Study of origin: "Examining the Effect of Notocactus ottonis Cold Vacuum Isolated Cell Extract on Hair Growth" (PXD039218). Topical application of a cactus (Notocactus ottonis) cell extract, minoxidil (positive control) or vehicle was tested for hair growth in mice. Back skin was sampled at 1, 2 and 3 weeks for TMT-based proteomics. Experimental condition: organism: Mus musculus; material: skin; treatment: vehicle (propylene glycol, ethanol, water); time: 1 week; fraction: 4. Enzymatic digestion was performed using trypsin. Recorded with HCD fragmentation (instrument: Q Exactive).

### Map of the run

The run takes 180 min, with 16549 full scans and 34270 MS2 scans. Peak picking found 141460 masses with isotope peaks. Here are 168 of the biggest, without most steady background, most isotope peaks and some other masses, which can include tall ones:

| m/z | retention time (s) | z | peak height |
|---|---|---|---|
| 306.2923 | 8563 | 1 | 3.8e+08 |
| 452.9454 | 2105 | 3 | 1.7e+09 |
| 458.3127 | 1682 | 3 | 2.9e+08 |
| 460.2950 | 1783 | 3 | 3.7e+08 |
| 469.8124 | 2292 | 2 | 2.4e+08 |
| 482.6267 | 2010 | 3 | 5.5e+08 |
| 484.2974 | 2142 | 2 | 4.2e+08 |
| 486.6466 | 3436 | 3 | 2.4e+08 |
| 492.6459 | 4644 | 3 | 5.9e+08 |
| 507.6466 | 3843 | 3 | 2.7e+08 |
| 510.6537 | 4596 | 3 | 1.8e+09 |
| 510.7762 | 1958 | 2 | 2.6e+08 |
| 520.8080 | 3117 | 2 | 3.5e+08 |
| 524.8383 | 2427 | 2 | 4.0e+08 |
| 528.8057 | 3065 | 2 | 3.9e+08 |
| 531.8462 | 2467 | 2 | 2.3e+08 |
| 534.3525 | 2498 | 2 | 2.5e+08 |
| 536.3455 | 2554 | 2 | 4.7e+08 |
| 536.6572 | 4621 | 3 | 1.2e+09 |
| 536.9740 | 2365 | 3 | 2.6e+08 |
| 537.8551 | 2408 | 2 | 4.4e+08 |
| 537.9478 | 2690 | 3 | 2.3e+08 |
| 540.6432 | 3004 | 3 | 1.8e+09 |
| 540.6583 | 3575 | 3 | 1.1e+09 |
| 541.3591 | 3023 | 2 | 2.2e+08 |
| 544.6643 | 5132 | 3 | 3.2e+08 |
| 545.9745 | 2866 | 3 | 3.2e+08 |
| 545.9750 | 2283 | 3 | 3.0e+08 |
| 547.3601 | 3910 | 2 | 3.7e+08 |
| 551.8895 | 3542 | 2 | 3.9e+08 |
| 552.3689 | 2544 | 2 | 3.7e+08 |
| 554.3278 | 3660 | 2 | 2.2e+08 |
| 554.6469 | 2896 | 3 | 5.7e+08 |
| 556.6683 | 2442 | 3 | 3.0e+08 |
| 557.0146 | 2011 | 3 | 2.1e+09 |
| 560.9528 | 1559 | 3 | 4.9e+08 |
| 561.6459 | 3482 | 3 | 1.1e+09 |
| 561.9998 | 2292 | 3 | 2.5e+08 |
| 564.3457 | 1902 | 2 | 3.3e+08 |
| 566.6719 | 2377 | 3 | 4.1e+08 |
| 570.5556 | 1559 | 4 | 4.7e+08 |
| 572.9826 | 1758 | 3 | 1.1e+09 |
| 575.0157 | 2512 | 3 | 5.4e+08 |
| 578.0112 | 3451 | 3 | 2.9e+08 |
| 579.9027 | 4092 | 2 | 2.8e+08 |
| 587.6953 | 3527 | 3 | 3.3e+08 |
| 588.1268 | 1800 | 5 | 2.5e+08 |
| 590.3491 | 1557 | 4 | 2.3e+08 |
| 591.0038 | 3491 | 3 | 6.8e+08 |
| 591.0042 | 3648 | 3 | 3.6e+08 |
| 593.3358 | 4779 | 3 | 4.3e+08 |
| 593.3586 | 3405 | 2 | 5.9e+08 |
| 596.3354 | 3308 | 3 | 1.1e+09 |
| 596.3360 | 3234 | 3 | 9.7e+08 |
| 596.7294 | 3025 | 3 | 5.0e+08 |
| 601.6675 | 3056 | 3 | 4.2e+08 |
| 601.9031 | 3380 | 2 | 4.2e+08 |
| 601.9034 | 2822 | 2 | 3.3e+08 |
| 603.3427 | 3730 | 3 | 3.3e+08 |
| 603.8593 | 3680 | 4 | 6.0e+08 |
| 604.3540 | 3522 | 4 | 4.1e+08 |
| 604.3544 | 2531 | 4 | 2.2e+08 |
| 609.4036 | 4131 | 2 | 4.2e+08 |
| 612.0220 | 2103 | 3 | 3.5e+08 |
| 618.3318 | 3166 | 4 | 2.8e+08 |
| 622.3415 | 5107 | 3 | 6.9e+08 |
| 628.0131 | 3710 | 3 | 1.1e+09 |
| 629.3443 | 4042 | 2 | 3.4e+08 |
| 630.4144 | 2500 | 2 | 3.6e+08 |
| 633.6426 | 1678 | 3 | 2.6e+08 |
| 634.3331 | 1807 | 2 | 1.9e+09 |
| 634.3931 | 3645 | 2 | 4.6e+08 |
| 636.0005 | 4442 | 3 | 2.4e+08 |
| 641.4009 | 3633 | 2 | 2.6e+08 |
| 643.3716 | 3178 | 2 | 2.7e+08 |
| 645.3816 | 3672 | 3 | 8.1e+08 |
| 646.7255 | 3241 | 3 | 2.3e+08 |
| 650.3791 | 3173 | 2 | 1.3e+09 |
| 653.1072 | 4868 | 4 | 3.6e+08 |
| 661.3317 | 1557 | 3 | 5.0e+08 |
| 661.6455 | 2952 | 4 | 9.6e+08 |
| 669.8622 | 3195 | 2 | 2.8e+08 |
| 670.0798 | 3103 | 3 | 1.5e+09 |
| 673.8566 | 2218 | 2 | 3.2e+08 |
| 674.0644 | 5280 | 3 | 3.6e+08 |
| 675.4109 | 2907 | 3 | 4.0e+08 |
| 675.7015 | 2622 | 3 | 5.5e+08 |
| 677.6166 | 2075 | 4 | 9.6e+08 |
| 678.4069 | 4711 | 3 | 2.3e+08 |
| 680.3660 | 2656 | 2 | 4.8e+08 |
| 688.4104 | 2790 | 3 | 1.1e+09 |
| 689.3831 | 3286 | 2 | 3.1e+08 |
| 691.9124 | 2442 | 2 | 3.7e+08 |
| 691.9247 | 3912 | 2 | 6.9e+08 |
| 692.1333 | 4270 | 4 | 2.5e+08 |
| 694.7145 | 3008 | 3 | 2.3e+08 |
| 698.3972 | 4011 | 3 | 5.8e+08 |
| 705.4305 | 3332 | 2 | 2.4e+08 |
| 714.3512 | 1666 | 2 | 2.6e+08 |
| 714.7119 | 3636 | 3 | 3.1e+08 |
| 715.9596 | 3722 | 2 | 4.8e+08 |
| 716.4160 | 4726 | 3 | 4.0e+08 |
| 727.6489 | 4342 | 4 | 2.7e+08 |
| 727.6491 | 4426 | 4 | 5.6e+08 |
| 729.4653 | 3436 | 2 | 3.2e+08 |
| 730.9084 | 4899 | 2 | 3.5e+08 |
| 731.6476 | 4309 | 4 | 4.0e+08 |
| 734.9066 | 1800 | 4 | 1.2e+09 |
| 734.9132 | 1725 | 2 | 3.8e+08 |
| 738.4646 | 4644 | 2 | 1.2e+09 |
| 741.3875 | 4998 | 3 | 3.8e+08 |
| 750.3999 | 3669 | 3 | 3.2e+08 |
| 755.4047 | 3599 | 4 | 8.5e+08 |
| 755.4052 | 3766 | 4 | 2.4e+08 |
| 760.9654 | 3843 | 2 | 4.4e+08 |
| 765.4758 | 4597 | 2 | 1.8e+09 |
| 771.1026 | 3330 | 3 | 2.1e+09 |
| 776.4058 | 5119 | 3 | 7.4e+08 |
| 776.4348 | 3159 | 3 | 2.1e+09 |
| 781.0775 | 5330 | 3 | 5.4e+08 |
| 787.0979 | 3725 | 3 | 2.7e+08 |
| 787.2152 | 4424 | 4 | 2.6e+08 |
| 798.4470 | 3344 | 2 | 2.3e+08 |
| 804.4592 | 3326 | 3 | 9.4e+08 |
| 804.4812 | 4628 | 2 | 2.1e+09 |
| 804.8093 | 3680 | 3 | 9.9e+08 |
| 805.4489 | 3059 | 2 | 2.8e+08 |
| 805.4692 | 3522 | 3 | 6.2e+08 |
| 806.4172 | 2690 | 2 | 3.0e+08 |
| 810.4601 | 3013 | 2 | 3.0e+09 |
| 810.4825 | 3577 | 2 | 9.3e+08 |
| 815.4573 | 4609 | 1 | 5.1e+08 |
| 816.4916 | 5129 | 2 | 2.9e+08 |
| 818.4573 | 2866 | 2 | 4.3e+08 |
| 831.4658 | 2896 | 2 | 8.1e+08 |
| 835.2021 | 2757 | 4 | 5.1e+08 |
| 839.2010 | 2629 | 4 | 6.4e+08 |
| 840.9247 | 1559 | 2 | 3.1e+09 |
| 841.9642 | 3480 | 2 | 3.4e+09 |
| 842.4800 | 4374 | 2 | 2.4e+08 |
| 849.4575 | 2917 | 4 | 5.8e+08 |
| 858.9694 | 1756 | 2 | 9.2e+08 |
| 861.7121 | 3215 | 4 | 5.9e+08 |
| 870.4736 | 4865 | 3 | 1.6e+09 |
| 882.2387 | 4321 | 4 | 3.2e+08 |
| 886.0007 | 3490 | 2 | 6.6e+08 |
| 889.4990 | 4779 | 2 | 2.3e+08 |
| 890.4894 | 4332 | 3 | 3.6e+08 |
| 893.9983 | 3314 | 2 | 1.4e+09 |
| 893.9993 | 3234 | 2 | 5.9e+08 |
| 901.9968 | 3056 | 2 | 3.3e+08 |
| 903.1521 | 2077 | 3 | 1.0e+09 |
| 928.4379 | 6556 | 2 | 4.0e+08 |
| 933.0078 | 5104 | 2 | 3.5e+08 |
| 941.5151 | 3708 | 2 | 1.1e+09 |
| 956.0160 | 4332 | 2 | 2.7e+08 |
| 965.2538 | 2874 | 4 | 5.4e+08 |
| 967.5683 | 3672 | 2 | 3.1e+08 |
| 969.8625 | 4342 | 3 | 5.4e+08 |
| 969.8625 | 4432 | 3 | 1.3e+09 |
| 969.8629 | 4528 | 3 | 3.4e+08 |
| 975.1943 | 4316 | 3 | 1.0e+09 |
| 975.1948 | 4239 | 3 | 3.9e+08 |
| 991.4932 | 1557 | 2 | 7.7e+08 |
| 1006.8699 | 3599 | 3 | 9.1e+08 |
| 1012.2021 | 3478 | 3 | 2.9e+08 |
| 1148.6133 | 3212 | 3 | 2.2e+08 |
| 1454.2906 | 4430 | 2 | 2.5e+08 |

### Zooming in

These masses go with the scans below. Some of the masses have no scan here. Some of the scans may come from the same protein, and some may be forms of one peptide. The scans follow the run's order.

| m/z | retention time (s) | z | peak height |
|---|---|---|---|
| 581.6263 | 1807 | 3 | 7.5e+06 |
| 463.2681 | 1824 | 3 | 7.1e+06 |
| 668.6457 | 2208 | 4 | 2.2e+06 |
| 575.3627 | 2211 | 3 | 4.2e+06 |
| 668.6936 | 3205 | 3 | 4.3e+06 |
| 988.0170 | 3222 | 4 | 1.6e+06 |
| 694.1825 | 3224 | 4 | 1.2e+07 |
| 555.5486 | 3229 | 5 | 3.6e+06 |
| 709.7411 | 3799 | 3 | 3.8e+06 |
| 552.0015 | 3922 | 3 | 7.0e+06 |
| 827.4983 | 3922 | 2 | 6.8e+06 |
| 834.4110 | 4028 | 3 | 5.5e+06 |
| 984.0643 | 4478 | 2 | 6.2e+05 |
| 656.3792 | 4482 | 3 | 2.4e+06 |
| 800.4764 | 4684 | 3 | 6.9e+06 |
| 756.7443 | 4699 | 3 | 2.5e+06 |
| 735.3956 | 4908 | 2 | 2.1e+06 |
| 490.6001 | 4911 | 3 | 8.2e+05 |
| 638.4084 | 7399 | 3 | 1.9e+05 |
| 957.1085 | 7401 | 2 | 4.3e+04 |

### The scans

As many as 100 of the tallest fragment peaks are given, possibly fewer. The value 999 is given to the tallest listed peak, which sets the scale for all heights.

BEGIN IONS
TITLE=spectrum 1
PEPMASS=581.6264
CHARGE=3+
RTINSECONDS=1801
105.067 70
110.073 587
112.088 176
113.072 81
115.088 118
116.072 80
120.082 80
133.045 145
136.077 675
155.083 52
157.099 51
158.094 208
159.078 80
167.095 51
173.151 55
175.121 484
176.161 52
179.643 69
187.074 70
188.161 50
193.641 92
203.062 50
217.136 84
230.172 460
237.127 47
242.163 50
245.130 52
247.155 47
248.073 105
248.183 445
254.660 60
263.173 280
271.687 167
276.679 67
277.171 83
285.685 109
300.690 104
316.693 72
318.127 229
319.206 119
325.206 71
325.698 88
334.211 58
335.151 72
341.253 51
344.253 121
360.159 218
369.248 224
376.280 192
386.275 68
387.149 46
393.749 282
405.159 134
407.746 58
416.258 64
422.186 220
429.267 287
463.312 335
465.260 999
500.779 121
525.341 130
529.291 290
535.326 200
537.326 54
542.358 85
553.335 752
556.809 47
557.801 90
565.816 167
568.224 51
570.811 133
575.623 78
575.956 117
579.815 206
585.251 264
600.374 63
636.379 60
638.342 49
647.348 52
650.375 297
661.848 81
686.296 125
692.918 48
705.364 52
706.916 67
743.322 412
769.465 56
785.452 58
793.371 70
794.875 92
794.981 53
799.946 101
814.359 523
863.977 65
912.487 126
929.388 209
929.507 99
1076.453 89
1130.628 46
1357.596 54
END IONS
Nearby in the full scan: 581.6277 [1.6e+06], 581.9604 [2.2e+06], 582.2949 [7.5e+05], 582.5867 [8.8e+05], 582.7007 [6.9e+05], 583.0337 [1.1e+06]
Assignments: 175.121 [y1 +R] | 335.151 [y2 +C(+57.02)] | 422.186 [y3 +S] | 585.251 [y4 +Y] | 686.296 [y5 +T] | 743.322 [y6 +G] | 814.359 [y7 +A] | 929.388 [y8 +D] | 1076.453 [y9 +F] | 1357.596 [y12 +PSP] | 386.275 [b1 +(+229.16)-R] | 193.641 [b1++] | 285.685 [b3++ +PS] | 334.211 [b4++ +P] | 407.746 [b5++ +F] | 929.507 [b6 +D] | 465.260 [b6++] | 500.779 [b7++ +A] | 529.291 [b8++ +G] | 579.815 [b9++ +T] | 158.094 [y1-NH3] | 318.127 [y2-NH3] | 405.159 [y3-NH3] | 568.224 [y4-NH3] | 553.335 [b3-NH3] | 276.679 [b3-H2O++] | 277.171 [b3-NH3++] | 325.206 [b4-H2O++] | 325.698 [b4-NH3++] | 912.487 [b6-NH3] | 570.811 [b9-H2O++] | 575.623 [prec-H2O+++] | 575.956 [prec-NH3+++] | 159.078 [int. GT] | 187.074 [int. DA] | 217.136 [int. PF-CO] | 245.130 [int. PF] | 248.073 [int. SC(+57.02)] | 360.159 [int. PFD] | 112.088 [R-NH3 immonium] | 120.082 [F immonium] | 133.045 [C(cam) immonium] | 136.077 [Y immonium] | 230.172 [intact tag]
Best candidate: (+229.16)-RPSPFDAGTYSC(+57.02)R (confidence 0.99)
Source protein: Myosin-binding protein C, fast-type (Mybpc2, Q5XKE0, Mus musculus)

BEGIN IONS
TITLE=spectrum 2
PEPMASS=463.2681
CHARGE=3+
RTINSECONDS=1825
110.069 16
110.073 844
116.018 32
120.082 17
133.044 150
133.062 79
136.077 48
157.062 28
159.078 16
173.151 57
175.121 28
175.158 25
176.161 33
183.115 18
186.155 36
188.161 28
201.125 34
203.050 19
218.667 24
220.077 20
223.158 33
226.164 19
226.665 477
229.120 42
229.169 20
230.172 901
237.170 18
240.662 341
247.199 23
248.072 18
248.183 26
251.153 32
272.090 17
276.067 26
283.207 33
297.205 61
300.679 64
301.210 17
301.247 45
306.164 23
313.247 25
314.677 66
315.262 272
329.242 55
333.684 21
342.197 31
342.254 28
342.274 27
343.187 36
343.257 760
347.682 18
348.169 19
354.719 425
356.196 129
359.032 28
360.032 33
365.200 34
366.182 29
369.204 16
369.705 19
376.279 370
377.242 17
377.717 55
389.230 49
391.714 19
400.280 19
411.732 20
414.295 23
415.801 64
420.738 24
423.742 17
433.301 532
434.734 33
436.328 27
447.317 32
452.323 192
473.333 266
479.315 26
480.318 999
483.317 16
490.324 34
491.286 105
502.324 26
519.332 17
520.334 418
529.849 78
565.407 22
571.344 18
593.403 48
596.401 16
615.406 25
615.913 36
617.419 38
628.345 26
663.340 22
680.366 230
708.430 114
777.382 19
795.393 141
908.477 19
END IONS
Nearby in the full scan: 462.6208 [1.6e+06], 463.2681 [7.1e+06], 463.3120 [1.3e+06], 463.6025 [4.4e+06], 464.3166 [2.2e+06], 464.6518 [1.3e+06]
Assignments: 376.279 [y1 +K(+229.16)] | 433.301 [y2 +G] | 520.334 [y3 +S] | 680.366 [y4 +C(+57.02)] | 795.393 [y5 +D] | 908.477 [y6 +L] | 343.257 [b1 +(+229.16)-I] | 480.318 [b2 +H] | 240.662 [b2++] | 593.403 [b3 +L] | 297.205 [b3++] | 708.430 [b4 +D] | 354.719 [b4++] | 434.734 [b5++ +C(+57.02)] | 502.324 [y3-H2O] | 663.340 [y4-NH3] | 777.382 [y5-H2O] | 315.262 [a1] | 452.323 [a2] | 565.407 [a3] | 201.125 [int. LD-CO] | 220.077 [int. C(+57.02)S-CO] | 223.158 [int. HL-CO] | 229.120 [int. LD] | 248.072 [int. C(+57.02)S] | 251.153 [int. HL] | 276.067 [int. DC(+57.02)] | 366.182 [int. HLD] | 110.073 [H immonium] | 133.044 [C(cam) immonium] | 230.172 [intact tag]
Best candidate: (+229.16)-IHLDC(+57.02)SGK(+229.16) (confidence 0.99)
Source protein: Myosin-binding protein C, fast-type (Mybpc2, Q5XKE0, Mus musculus)

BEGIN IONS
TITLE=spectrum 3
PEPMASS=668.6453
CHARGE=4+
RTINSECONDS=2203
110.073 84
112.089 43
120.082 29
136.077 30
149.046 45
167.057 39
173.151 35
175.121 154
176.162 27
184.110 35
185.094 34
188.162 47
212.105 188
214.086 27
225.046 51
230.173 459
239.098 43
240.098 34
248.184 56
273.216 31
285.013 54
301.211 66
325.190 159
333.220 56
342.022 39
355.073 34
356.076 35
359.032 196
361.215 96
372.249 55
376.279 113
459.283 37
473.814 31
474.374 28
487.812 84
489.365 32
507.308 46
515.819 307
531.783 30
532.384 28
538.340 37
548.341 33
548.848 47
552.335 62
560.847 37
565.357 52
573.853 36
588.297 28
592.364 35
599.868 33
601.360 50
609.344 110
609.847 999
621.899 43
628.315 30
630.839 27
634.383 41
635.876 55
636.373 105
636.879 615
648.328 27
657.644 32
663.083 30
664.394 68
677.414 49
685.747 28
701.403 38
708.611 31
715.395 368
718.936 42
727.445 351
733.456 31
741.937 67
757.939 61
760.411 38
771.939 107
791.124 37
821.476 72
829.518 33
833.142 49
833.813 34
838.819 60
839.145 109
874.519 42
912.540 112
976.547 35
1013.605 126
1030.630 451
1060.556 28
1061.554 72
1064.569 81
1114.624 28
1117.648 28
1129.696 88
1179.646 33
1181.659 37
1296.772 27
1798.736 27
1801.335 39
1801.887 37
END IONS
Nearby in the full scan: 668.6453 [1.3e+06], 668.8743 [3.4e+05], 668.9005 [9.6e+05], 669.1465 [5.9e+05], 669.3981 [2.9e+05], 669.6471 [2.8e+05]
Assignments: 175.121 [y1 +R] | 532.384 [y2 +K(+229.16)] | 733.456 [y4 +SN] | 1030.630 [y7 +PSI] | 515.819 [y7++] | 1129.696 [y8 +V] | 565.357 [y8++] | 621.899 [y9++ +L] | 727.445 [y11++ +PN] | 685.747 [y14+++ +K(+229.16)ED] | 791.124 [y18+++] | 301.211 [b1 +(+229.16)-A] | 372.249 [b2 +A] | 459.283 [b3 +S] | 487.812 [b6++ +GTK(+229.16)] | 552.335 [b7++ +E] | 609.847 [b8++ +D] | 715.395 [b10++ +PN] | 771.939 [b11++ +L] | 821.476 [b12++ +V] | 829.518 [y5-NH3] | 1013.605 [y7-NH3] | 507.308 [y7-NH3++] | 718.936 [y11-NH3++] | 273.216 [a1] | 664.394 [prec-NH3++++] | 184.110 [int. PN-CO] | 185.094 [int. PS] | 212.105 [int. PN] | 325.190 [int. PNL] | 112.089 [R-NH3 immonium] | 230.173 [intact tag]
Best candidate: (+229.16)-AASGTK(+229.16)EDPNLVPSISNK(+229.16)R (confidence 0.99)
Source protein: Cytochrome c oxidase subunit 5B, mitochondrial (Cox5b, P19536, Mus musculus)

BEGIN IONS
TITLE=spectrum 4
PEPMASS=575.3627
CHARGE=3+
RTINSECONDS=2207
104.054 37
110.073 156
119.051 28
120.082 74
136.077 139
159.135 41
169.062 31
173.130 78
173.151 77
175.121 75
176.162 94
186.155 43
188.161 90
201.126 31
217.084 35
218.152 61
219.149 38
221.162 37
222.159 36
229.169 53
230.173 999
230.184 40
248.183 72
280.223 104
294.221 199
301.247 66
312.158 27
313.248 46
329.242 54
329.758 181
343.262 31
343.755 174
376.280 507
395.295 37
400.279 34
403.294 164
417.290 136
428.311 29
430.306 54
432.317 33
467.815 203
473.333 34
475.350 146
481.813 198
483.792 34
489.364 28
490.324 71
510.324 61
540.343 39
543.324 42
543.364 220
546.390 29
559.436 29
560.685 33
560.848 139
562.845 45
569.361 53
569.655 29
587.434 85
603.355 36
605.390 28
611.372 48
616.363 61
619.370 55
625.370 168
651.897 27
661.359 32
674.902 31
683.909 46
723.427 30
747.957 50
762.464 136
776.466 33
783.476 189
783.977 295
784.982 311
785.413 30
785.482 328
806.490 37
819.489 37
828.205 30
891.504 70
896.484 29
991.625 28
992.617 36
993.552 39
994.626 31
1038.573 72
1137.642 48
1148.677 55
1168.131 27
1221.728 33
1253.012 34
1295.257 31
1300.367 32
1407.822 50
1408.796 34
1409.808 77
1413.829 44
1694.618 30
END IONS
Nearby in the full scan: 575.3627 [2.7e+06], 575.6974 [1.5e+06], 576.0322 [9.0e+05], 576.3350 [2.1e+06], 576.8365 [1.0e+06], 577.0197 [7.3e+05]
Assignments: 376.280 [y1 +K(+229.16)] | 475.350 [y2 +V] | 762.464 [y5 +GET] | 891.504 [y6 +E] | 1038.573 [y7 +F] | 1137.642 [y8 +V] | 587.434 [b1 +(+229.16)-K(+229.16)] | 294.221 [b1++] | 343.755 [b2++ +V] | 417.290 [b3++ +F] | 481.813 [b4++ +E] | 510.324 [b5++ +G] | 1148.677 [b6 +E] | 625.370 [b7++ +T] | 674.902 [b8++ +V] | 616.363 [b7-H2O++] | 559.436 [a1] | 569.361 [prec-H2O+++] | 120.082 [F immonium] | 230.173 [intact tag]
Best candidate: (+229.16)-K(+229.16)VFEGETVK(+229.16) (confidence 0.99)
Source protein: Myotilin (Myot, Q9JIF9, Mus musculus)

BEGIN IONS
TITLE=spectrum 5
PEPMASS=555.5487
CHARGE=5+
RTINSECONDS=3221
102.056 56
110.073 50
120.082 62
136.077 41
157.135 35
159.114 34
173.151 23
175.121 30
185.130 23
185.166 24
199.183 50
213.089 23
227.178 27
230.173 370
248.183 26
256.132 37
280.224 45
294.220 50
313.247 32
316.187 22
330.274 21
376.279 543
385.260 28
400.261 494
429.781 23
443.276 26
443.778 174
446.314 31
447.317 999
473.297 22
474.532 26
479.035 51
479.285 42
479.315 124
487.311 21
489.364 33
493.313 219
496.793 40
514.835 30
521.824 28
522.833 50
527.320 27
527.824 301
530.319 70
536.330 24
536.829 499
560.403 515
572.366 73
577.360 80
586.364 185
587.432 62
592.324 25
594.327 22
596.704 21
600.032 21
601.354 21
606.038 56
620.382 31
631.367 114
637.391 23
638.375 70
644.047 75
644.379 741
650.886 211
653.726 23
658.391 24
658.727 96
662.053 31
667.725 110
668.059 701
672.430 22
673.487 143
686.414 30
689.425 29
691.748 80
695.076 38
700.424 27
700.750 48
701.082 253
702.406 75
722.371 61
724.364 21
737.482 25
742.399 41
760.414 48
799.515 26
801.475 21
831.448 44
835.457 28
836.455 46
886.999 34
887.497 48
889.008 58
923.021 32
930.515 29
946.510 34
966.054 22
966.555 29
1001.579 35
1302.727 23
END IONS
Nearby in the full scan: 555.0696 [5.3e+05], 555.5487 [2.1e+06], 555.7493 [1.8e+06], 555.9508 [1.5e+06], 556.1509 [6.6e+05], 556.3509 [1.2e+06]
Assignments: 376.279 [y1 +K(+229.16)] | 447.317 [y2 +A] | 560.403 [y3 +L] | 673.487 [y4 +I] | 737.482 [y10++] | 587.432 [b1 +(+229.16)-K(+229.16)] | 294.220 [b1++] | 799.515 [b3 +PD] | 400.261 [b3++] | 443.778 [b4++ +S] | 493.313 [b5++ +V] | 536.829 [b6++ +S] | 586.364 [b7++ +V] | 650.886 [b8++ +E] | 606.038 [b11+++ +TGK(+229.16)] | 644.379 [b12+++ +D] | 1001.579 [b13++ +A] | 668.059 [b13+++] | 701.082 [b14+++ +V] | 527.824 [b6-H2O++] | 577.360 [b7-H2O++] | 157.135 [int. LA-CO] | 185.130 [int. LA] | 199.183 [int. IL-CO] | 213.089 [int. PD] | 227.178 [int. IL] | 473.297 [int. K(+229.16)D] | 530.319 [int. GK(+229.16)D] | 601.354 [int. GK(+229.16)DA] | 631.367 [int. TGK(+229.16)D] | 102.056 [E immonium] | 230.173 [intact tag]
Best candidate: (+229.16)-K(+229.16)PDSVSVETGK(+229.16)DAVILAK(+229.16) (confidence 0.99)
Source protein: Myosin-binding protein C, fast-type (Mybpc2, Q5XKE0, Mus musculus)

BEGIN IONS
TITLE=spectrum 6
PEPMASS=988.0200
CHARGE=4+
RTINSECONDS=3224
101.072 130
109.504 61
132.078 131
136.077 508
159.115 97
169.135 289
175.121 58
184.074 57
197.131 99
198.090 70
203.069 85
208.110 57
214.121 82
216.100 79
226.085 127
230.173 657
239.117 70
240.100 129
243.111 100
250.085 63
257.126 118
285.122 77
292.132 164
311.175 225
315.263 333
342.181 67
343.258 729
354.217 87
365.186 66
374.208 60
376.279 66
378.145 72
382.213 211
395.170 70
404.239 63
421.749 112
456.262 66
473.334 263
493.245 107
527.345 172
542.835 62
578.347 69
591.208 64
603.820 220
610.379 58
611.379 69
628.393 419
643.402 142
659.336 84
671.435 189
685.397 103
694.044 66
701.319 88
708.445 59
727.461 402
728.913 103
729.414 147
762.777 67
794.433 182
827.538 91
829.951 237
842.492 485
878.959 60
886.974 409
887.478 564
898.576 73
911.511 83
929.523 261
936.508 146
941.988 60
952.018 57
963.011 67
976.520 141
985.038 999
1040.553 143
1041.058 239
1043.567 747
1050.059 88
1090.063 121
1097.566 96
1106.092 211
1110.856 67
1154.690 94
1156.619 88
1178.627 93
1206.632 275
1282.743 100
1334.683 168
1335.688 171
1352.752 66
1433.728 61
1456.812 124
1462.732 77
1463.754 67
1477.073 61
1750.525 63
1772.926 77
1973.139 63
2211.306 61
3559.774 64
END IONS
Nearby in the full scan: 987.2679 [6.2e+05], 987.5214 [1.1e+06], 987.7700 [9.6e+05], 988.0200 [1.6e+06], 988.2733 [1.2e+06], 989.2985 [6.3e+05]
Assignments: 376.279 [y1 +K(+229.16)] | 473.334 [y2 +P] | 671.435 [y4 +PT] | 827.538 [y5 +R] | 898.576 [y6 +A] | 1154.690 [y9 +AAN] | 1282.743 [y10 +Q] | 685.397 [y11++ +S] | 1456.812 [y12 +S] | 728.913 [y12++] | 794.433 [y13++ +M] | 829.951 [y14++ +A] | 1772.926 [y15 +N] | 886.974 [y15++] | 936.508 [y16++ +V] | 985.038 [y17++ +P] | 1106.092 [y19++ +NQ] | 343.258 [b1 +(+229.16)-I] | 527.345 [b3 +PS] | 628.393 [b4 +T] | 727.461 [b5 +V] | 842.492 [b6 +D] | 929.523 [b7 +S] | 1043.567 [b8 +N] | 1206.632 [b9 +Y] | 1334.683 [b10 +Q] | 1352.752 [y11-NH3] | 976.520 [y17-NH3++] | 1040.553 [y18-NH3++] | 1097.566 [y19-NH3++] | 610.379 [b4-H2O] | 911.511 [b7-H2O] | 315.263 [a1] | 169.135 [int. PV-CO] | 197.131 [int. PV] | 198.090 [int. QS-H2O] | 203.069 [int. DS] | 214.121 [int. VN] | 216.100 [int. QS] | 243.111 [int. NQ] | 257.126 [int. QQ] | 292.132 [int. YQ] | 311.175 [int. PVN] | 342.181 [int. VNQ] | 382.213 [int. PVNA] | 101.072 [Q immonium] | 136.077 [Y immonium] | 230.173 [intact tag] | 611.379 [b4-H2O 13C] | 729.414 [y12++ 13C] | 887.478 [y15++ 13C] | 1041.058 [y18-NH3++ 13C] | 1335.688 [b10 13C]
Best candidate: (+229.16)-IPSTVDSNYQQSSVNQPVNAMSSQAANARPTPK(+229.16) picked at isotope +3 (confidence 0.95)
Source protein: Myotilin (Myot, Q9JIF9, Mus musculus)

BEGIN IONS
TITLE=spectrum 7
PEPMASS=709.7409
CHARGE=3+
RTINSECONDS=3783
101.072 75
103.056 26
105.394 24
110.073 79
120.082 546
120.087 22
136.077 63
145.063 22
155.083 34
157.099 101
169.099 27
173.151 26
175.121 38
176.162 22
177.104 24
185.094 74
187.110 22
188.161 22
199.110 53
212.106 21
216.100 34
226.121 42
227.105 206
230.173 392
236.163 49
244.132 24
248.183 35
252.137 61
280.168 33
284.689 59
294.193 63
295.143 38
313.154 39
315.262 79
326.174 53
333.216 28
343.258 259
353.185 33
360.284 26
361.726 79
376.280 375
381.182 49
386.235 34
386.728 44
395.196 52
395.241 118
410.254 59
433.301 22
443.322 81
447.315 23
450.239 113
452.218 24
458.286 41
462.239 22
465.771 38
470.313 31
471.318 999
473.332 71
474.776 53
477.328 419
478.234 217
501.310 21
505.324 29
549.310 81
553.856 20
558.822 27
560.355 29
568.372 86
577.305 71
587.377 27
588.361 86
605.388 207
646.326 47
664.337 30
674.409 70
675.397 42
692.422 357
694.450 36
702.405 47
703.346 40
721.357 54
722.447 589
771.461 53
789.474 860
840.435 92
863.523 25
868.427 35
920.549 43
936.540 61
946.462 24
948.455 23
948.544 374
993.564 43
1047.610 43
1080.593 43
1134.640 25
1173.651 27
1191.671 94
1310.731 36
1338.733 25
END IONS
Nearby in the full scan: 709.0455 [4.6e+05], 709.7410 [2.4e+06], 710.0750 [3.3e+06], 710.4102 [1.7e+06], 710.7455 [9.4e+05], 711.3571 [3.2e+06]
Assignments: 376.280 [y1 +K(+229.16)] | 477.328 [y2 +T] | 605.388 [y3 +Q] | 692.422 [y4 +S] | 789.474 [y5 +P] | 395.241 [y5++] | 936.540 [y6 +F] | 993.564 [y7 +G] | 1080.593 [y8 +S] | 343.258 [b1 +(+229.16)-L] | 471.318 [b2 +Q] | 568.372 [b3 +P] | 722.447 [b5 +PG] | 948.544 [b7 +PE] | 1047.610 [b8 +V] | 1134.640 [b9 +S] | 1191.671 [b10 +G] | 1338.733 [b11 +F] | 587.377 [y3-H2O] | 588.361 [y3-NH3] | 294.193 [y3-H2O++] | 674.409 [y4-H2O] | 675.397 [y4-NH3] | 771.461 [y5-H2O] | 386.235 [y5-H2O++] | 386.728 [y5-NH3++] | 1173.651 [b10-H2O] | 315.262 [a1] | 443.322 [a2] | 694.450 [a5] | 920.549 [a7] | 145.063 [int. SG] | 155.083 [int. PG] | 157.099 [int. PS-CO] | 169.099 [int. VS-H2O] | 185.094 [int. PS] | 187.110 [int. VS] | 199.110 [int. PE-CO] | 216.100 [int. SQ] | 226.121 [int. QP] | 227.105 [int. PE] | 244.132 [int. VSG] | 252.137 [int. PPG] | 295.143 [int. PSQ-H2O] | 313.154 [int. PSQ] | 326.174 [int. PEV] | 381.182 [int. PGPE] | 478.234 [int. PPGPE] | 577.305 [int. PPGPEV] | 101.072 [Q immonium] | 120.082 [F immonium] | 230.173 [intact tag]
Best candidate: (+229.16)-LQPPGPEVSGFPSQTK(+229.16) (confidence 0.99)
Source protein: Myotilin (Myot, Q9JIF9, Mus musculus)

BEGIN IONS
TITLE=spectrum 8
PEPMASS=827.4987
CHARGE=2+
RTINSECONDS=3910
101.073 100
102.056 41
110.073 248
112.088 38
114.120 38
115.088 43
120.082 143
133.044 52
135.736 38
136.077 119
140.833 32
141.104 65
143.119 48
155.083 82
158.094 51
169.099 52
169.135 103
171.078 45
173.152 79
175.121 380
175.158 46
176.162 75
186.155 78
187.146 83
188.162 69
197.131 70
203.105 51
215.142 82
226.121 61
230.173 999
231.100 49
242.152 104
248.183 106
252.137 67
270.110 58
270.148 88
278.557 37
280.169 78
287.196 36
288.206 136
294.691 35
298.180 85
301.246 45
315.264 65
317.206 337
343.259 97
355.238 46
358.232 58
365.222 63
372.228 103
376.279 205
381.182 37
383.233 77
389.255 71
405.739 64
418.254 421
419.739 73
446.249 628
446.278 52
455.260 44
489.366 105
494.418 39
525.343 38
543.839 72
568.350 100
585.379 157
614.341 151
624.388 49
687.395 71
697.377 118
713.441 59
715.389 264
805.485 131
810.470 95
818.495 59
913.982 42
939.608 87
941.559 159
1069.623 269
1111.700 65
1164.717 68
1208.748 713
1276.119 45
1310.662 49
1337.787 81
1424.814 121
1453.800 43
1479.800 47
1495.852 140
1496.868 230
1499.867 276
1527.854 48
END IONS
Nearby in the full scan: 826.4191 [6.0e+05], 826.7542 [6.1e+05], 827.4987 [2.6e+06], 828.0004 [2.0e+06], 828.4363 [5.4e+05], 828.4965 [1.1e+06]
Assignments: 175.121 [y1 +R] | 288.206 [y2 +I] | 389.255 [y3 +T] | 585.379 [y5 +PV] | 713.441 [y6 +Q] | 939.608 [y8 +LL] | 1111.700 [y10 +AT] | 1208.748 [y11 +P] | 1337.787 [y12 +E] | 317.206 [b1 +(+229.16)-S] | 446.249 [b2 +E] | 614.341 [b4 +PA] | 715.389 [b5 +T] | 941.559 [b7 +LL] | 1069.623 [b8 +Q] | 158.094 [y1-NH3] | 372.228 [y3-NH3] | 568.350 [y5-NH3] | 697.377 [b5-H2O] | 810.470 [b6-H2O] | 418.254 [a2] | 687.395 [a5] | 818.495 [prec-H2O++] | 141.104 [int. PA-CO] | 169.099 [int. PA] | 169.135 [int. PV-CO] | 187.146 [int. TL-CO] | 197.131 [int. PV] | 215.142 [int. TL] | 226.121 [int. QP] | 242.152 [int. LQ] | 252.137 [int. PAT-H2O] | 270.148 [int. PAT] | 280.169 [int. PVT-H2O] | 298.180 [int. PVT] | 355.238 [int. LLQ] | 383.233 [int. PATL] | 101.073 [Q immonium] | 102.056 [E immonium] | 112.088 [R-NH3 immonium] | 230.173 [intact tag]
Best candidate: (+229.16)-SEPATLLQPVTIR (confidence 0.99)
Source protein: Myosin-binding protein C, fast-type (Mybpc2, Q5XKE0, Mus musculus)

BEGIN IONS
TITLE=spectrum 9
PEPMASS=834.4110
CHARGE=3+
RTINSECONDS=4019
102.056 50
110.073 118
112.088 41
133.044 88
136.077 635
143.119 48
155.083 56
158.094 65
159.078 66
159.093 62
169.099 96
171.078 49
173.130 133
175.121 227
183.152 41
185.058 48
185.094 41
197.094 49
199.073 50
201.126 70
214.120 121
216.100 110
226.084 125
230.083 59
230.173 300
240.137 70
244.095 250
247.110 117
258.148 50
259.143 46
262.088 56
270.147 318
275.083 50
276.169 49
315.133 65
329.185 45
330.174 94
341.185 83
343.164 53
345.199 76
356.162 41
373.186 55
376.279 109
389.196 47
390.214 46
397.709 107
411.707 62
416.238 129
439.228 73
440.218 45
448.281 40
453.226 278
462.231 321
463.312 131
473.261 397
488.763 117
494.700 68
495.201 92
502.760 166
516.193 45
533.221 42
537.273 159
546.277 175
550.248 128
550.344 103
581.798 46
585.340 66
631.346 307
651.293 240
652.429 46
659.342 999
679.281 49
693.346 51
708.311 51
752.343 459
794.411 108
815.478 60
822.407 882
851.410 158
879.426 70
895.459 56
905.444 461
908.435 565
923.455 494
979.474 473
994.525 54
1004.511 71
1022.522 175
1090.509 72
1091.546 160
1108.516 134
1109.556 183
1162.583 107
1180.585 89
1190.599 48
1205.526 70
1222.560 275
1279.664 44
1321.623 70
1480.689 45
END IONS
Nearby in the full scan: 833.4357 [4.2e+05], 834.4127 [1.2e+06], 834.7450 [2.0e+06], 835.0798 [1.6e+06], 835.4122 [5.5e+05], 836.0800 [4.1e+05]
Assignments: 175.121 [y1 +R] | 276.169 [y2 +T] | 390.214 [y3 +N] | 550.248 [y4 +C(+57.02)] | 651.293 [y5 +T] | 752.343 [y6 +T] | 851.410 [y7 +V] | 908.435 [y8 +G] | 979.474 [y9 +A] | 1108.516 [y10 +E] | 1222.560 [y11 +N] | 1321.623 [y12 +V] | 345.199 [b1 +(+229.16)-D] | 416.238 [b2 +A] | 473.261 [b3 +G] | 659.342 [b4 +W] | 822.407 [b5 +Y] | 923.455 [b6 +T] | 1022.522 [b7 +V] | 1109.556 [b8 +S] | 1180.585 [b9 +A] | 1279.664 [b10 +V] | 158.094 [y1-NH3] | 259.143 [y2-NH3] | 373.186 [y3-NH3] | 533.221 [y4-NH3] | 1090.509 [y10-H2O] | 1205.526 [y11-NH3] | 905.444 [b6-H2O] | 1004.511 [b7-H2O] | 1091.546 [b8-H2O] | 1162.583 [b9-H2O] | 631.346 [a4] | 794.411 [a5] | 895.459 [a6] | 994.525 [a7] | 159.078 [int. SA] | 173.130 [int. TV-CO] | 201.126 [int. TV] | 214.120 [int. VN] | 216.100 [int. NT] | 226.084 [int. NE-H2O] | 240.137 [int. VSA-H2O] | 244.095 [int. NE] | 258.148 [int. VSA] | 262.088 [int. TC(+57.02)] | 275.083 [int. C(+57.02)N] | 315.133 [int. NEA] | 329.185 [int. AGVT] | 343.164 [int. VNE] | 102.056 [E immonium] | 112.088 [R-NH3 immonium] | 133.044 [C(cam) immonium] | 136.077 [Y immonium] | 159.093 [W immonium] | 230.173 [intact tag]
Best candidate: (+229.16)-DAGWYTVSAVNEAGVTTC(+57.02)NTR (confidence 0.99)
Source protein: Myotilin (Myot, Q9JIF9, Mus musculus)

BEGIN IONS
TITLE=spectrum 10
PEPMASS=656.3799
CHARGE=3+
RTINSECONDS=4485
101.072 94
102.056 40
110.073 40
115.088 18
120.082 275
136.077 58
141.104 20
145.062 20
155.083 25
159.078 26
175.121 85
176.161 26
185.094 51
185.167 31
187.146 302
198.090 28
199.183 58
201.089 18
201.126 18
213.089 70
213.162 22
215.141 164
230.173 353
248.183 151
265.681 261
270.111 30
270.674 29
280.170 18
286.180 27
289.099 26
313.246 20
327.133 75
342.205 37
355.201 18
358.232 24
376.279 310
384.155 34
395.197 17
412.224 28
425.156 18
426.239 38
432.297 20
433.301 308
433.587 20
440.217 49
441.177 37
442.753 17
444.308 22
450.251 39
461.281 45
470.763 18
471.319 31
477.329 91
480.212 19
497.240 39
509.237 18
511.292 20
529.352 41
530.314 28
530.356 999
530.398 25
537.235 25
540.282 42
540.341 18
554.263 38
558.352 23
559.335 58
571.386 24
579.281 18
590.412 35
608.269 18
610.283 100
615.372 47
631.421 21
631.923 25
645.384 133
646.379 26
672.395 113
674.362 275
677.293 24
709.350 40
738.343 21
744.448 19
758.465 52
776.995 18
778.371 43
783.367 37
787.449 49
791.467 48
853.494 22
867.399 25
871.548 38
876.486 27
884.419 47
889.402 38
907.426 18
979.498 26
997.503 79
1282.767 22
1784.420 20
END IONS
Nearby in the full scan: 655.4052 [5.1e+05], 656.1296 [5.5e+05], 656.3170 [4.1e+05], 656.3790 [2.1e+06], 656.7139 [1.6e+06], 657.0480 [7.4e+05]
Assignments: 376.279 [y1 +K(+229.16)] | 433.301 [y2 +G] | 530.356 [y3 +P] | 265.681 [y3++] | 645.384 [y4 +D] | 758.465 [y5 +L] | 871.548 [y6 +L] | 215.141 [b2 +TL] | 286.180 [b3 +A] | 884.419 [b10] | 997.503 [b11 +L] | 355.201 [b4-H2O] | 426.239 [b5-H2O] | 540.282 [b7-H2O] | 867.399 [b10-NH3] | 979.498 [b11-H2O] | 187.146 [a2] | 155.083 [int. GP] | 159.078 [int. AS] | 185.094 [int. PD-CO] | 185.167 [int. LV-CO] | 213.089 [int. PD] | 213.162 [int. LV] | 270.111 [int. GPD] | 327.133 [int. PDN] | 342.205 [int. LLD] | 384.155 [int. GPDN] | 440.217 [int. PDNL] | 230.173 [intact tag]
Best candidate: TLASAGGPDNLVLLDPGK(+229.16) (confidence 0.99)
Source protein: Alpha-adducin (Add1, Q9QYC0, Mus musculus)

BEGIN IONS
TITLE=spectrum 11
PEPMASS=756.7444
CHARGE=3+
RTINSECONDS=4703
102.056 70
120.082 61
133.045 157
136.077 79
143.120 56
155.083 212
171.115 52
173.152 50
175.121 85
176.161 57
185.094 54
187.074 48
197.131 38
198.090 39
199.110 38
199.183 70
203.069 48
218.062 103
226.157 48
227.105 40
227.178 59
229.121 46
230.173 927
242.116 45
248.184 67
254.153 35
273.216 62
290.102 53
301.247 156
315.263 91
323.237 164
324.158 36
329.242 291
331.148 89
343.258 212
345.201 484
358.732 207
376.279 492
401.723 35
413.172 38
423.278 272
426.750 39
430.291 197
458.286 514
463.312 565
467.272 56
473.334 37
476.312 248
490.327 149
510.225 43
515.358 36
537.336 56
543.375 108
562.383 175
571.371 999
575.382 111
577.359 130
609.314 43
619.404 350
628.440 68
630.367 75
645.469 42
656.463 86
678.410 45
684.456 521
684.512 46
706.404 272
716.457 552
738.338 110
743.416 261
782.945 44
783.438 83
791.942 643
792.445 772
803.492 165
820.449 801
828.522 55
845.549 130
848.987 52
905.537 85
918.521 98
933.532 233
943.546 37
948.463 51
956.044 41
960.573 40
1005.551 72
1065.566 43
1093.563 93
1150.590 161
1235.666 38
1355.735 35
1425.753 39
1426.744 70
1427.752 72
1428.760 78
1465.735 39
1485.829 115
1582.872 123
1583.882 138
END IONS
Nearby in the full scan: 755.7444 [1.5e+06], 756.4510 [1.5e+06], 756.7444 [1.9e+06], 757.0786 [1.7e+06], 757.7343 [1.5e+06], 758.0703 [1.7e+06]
Assignments: 376.279 [y1 +K(+229.16)] | 463.312 [y2 +S] | 562.383 [y3 +V] | 619.404 [y4 +G] | 716.457 [y5 +P] | 358.732 [y5++] | 803.492 [y6 +S] | 918.521 [y7 +D] | 1005.551 [y8 +S] | 343.258 [b1 +(+229.16)-I] | 490.327 [b2 +F] | 577.359 [b3 +S] | 706.404 [b4 +E] | 820.449 [b5 +N] | 933.532 [b6 +I] | 1093.563 [b7 +C(+57.02)] | 1150.590 [b8 +G] | 1465.735 [b11 +LSD] | 315.263 [a1] | 678.410 [a4] | 905.537 [a6] | 1065.566 [a7] | 242.116 [int. SPG] | 254.153 [int. PGV] | 290.102 [int. SDS] | 331.148 [int. IC(+57.02)G] | 102.056 [E immonium] | 120.082 [F immonium] | 133.045 [C(cam) immonium] | 230.173 [intact tag]
Best candidate: (+229.16)-IFSENIC(+57.02)GLSDSPGVSK(+229.16) (confidence 0.99)
Source protein: Myosin-binding protein C, fast-type (Mybpc2, Q5XKE0, Mus musculus)
Probable second peptide in the scan: (+229.16)-DILIPPEGELDAELRK(+229.16), charge 3, m/z 756.11; its peaks: 458.286 [b2] | 571.371 [b3] | 645.469 [y3] | 684.456 [b4] | 845.549 [y5] | 960.573 [y6] | 1485.829 [y11] | 1582.872 [y12]

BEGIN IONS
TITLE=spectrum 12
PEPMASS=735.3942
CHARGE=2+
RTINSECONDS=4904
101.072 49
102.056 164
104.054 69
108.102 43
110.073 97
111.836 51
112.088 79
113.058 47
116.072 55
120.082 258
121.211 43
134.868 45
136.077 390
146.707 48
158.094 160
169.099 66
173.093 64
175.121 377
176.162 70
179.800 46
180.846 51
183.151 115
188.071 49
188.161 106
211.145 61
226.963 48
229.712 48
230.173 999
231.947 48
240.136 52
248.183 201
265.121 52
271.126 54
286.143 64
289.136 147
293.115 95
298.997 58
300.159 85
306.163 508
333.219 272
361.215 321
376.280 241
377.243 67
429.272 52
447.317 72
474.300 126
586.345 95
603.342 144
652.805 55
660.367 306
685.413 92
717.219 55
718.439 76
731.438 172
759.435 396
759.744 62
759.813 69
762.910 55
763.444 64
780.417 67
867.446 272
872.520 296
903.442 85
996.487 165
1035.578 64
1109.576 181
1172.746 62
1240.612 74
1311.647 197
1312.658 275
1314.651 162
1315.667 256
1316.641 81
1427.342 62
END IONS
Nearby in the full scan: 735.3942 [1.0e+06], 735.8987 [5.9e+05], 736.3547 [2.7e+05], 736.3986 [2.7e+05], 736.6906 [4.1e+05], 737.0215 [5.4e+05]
Assignments: 175.121 [y1 +R] | 306.163 [y2 +M] | 867.446 [y7] | 996.487 [y8 +E] | 1109.576 [y9 +I] | 361.215 [b1 +(+229.16)-M] | 474.300 [b2 +I] | 603.342 [b3 +E] | 660.367 [b4 +G] | 759.435 [b5 +V] | 872.520 [b6 +L] | 1035.578 [b7 +Y] | 158.094 [y1-NH3] | 289.136 [y2-NH3] | 333.219 [a1] | 731.438 [a5] | 265.121 [int. YE-CO] | 286.143 [int. EGV] | 293.115 [int. YE] | 300.159 [int. IEG] | 102.056 [E immonium] | 104.054 [M immonium] | 112.088 [R-NH3 immonium] | 136.077 [Y immonium] | 230.173 [intact tag]
Best candidate: (+229.16)-MIEGVLYEMR (confidence 0.99)
Source protein: Myosin-binding protein C, fast-type (Mybpc2, Q5XKE0, Mus musculus)

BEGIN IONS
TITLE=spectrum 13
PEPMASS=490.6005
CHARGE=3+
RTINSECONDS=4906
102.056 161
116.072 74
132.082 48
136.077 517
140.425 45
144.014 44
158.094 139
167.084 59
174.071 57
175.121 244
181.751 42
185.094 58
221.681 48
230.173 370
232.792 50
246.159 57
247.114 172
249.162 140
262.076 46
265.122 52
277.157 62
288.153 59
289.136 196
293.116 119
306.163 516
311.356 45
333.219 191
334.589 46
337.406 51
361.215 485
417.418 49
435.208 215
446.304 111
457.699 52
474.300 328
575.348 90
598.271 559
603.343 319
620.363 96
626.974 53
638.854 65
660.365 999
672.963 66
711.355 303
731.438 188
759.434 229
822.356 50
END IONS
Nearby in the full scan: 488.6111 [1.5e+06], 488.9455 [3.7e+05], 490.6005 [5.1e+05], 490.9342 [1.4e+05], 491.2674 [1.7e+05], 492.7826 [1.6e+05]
The same neutral mass as scan 12, in a different charge state and at about the same time. Shared peaks include scan 12's b1, b2, b3, b4, b5, y1 and y2.
Assignments: 175.121 [y1 +R] | 306.163 [y2 +M] | 435.208 [y3 +E] | 598.271 [y4 +Y] | 711.355 [y5 +L] | 361.215 [b1 +(+229.16)-M] | 474.300 [b2 +I] | 603.343 [b3 +E] | 660.365 [b4 +G] | 759.434 [b5 +V] | 158.094 [y1-NH3] | 288.153 [y2-H2O] | 289.136 [y2-NH3] | 333.219 [a1] | 446.304 [a2] | 575.348 [a3] | 731.438 [a5] | 249.162 [int. LY-CO] | 265.122 [int. YE-CO] | 277.157 [int. LY] | 293.116 [int. YE] | 102.056 [E immonium] | 136.077 [Y immonium] | 230.173 [intact tag]
Best candidate: (+229.16)-MIEGVLYEMR (confidence 0.99)
Source protein: Myosin-binding protein C, fast-type (Mybpc2, Q5XKE0, Mus musculus)

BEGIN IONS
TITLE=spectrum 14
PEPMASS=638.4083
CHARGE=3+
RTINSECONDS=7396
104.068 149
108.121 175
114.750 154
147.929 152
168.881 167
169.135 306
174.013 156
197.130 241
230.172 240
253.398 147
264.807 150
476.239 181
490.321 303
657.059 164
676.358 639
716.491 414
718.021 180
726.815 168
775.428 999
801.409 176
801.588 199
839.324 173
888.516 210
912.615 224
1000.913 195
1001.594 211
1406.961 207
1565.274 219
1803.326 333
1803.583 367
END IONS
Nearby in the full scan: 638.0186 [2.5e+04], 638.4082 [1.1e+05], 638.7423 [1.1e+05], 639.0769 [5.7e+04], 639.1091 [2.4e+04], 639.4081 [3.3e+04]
Assignments: 490.321 [y2 +NK(+229.16)] | 716.491 [y4 +LL] | 912.615 [y6 +PV] | 676.358 [b4] | 775.428 [b5 +V] | 888.516 [b6 +L] | 1001.594 [b7 +L] | 230.172 [intact tag]
Best candidate: (+229.16)-DSMLVLLPVLLNK(+229.16) (confidence 0.99)
Source protein: Syntaxin-binding protein 3 (Stxbp3, Q60770, Mus musculus)

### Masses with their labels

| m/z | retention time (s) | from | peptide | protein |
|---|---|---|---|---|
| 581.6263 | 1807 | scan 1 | (+229.16)-RPSPFDAGTYSC(+57.02)R | Mybpc2 |
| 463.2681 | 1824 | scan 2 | (+229.16)-IHLDC(+57.02)SGK(+229.16) | Mybpc2 |
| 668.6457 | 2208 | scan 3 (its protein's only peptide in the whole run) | (+229.16)-AASGTK(+229.16)EDPNLVPSISNK(+229.16)R | Cox5b (rests on one peptide) |
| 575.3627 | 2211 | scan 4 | (+229.16)-K(+229.16)VFEGETVK(+229.16) | Myot |
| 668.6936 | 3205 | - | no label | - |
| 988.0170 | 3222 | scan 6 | (+229.16)-IPSTVDSNYQQSSVNQPVNAMSSQAANARPTPK(+229.16) picked at isotope +3 | Myot |
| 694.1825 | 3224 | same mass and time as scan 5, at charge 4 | (+229.16)-K(+229.16)PDSVSVETGK(+229.16)DAVILAK(+229.16) | Mybpc2 |
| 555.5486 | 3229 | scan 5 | (+229.16)-K(+229.16)PDSVSVETGK(+229.16)DAVILAK(+229.16) | Mybpc2 |
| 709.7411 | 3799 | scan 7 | (+229.16)-LQPPGPEVSGFPSQTK(+229.16) | Myot |
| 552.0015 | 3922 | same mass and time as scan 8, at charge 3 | (+229.16)-SEPATLLQPVTIR | Mybpc2 |
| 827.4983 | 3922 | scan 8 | (+229.16)-SEPATLLQPVTIR | Mybpc2 |
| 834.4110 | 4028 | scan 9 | (+229.16)-DAGWYTVSAVNEAGVTTC(+57.02)NTR | Myot |
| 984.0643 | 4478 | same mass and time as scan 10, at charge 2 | TLASAGGPDNLVLLDPGK(+229.16) | Add1 |
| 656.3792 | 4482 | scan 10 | TLASAGGPDNLVLLDPGK(+229.16) | Add1 |
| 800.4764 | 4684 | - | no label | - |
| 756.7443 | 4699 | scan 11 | (+229.16)-IFSENIC(+57.02)GLSDSPGVSK(+229.16) | Mybpc2 |
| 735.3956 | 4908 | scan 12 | (+229.16)-MIEGVLYEMR | Mybpc2 |
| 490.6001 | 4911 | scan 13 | (+229.16)-MIEGVLYEMR | Mybpc2 |
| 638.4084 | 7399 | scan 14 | (+229.16)-DSMLVLLPVLLNK(+229.16) | Stxbp3 |
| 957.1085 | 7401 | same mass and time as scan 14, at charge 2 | (+229.16)-DSMLVLLPVLLNK(+229.16) | Stxbp3 |

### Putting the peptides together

- Scans 1, 2, 5, 8, 11, 12 and 13: 6 peptides of Myosin-binding protein C, fast-type (Mybpc2, Q5XKE0, Mus musculus). These scans cover residues 53-70, 536-543, 698-707, 815-827, 1001-1017 and 1104-1116 of its 1136 residues.
- Scans 4, 6, 7 and 9: 4 peptides of Myotilin (Myot, Q9JIF9, Mus musculus). These scans cover residues 21-36, 111-143, 357-365 and 415-435 of its 496 residues.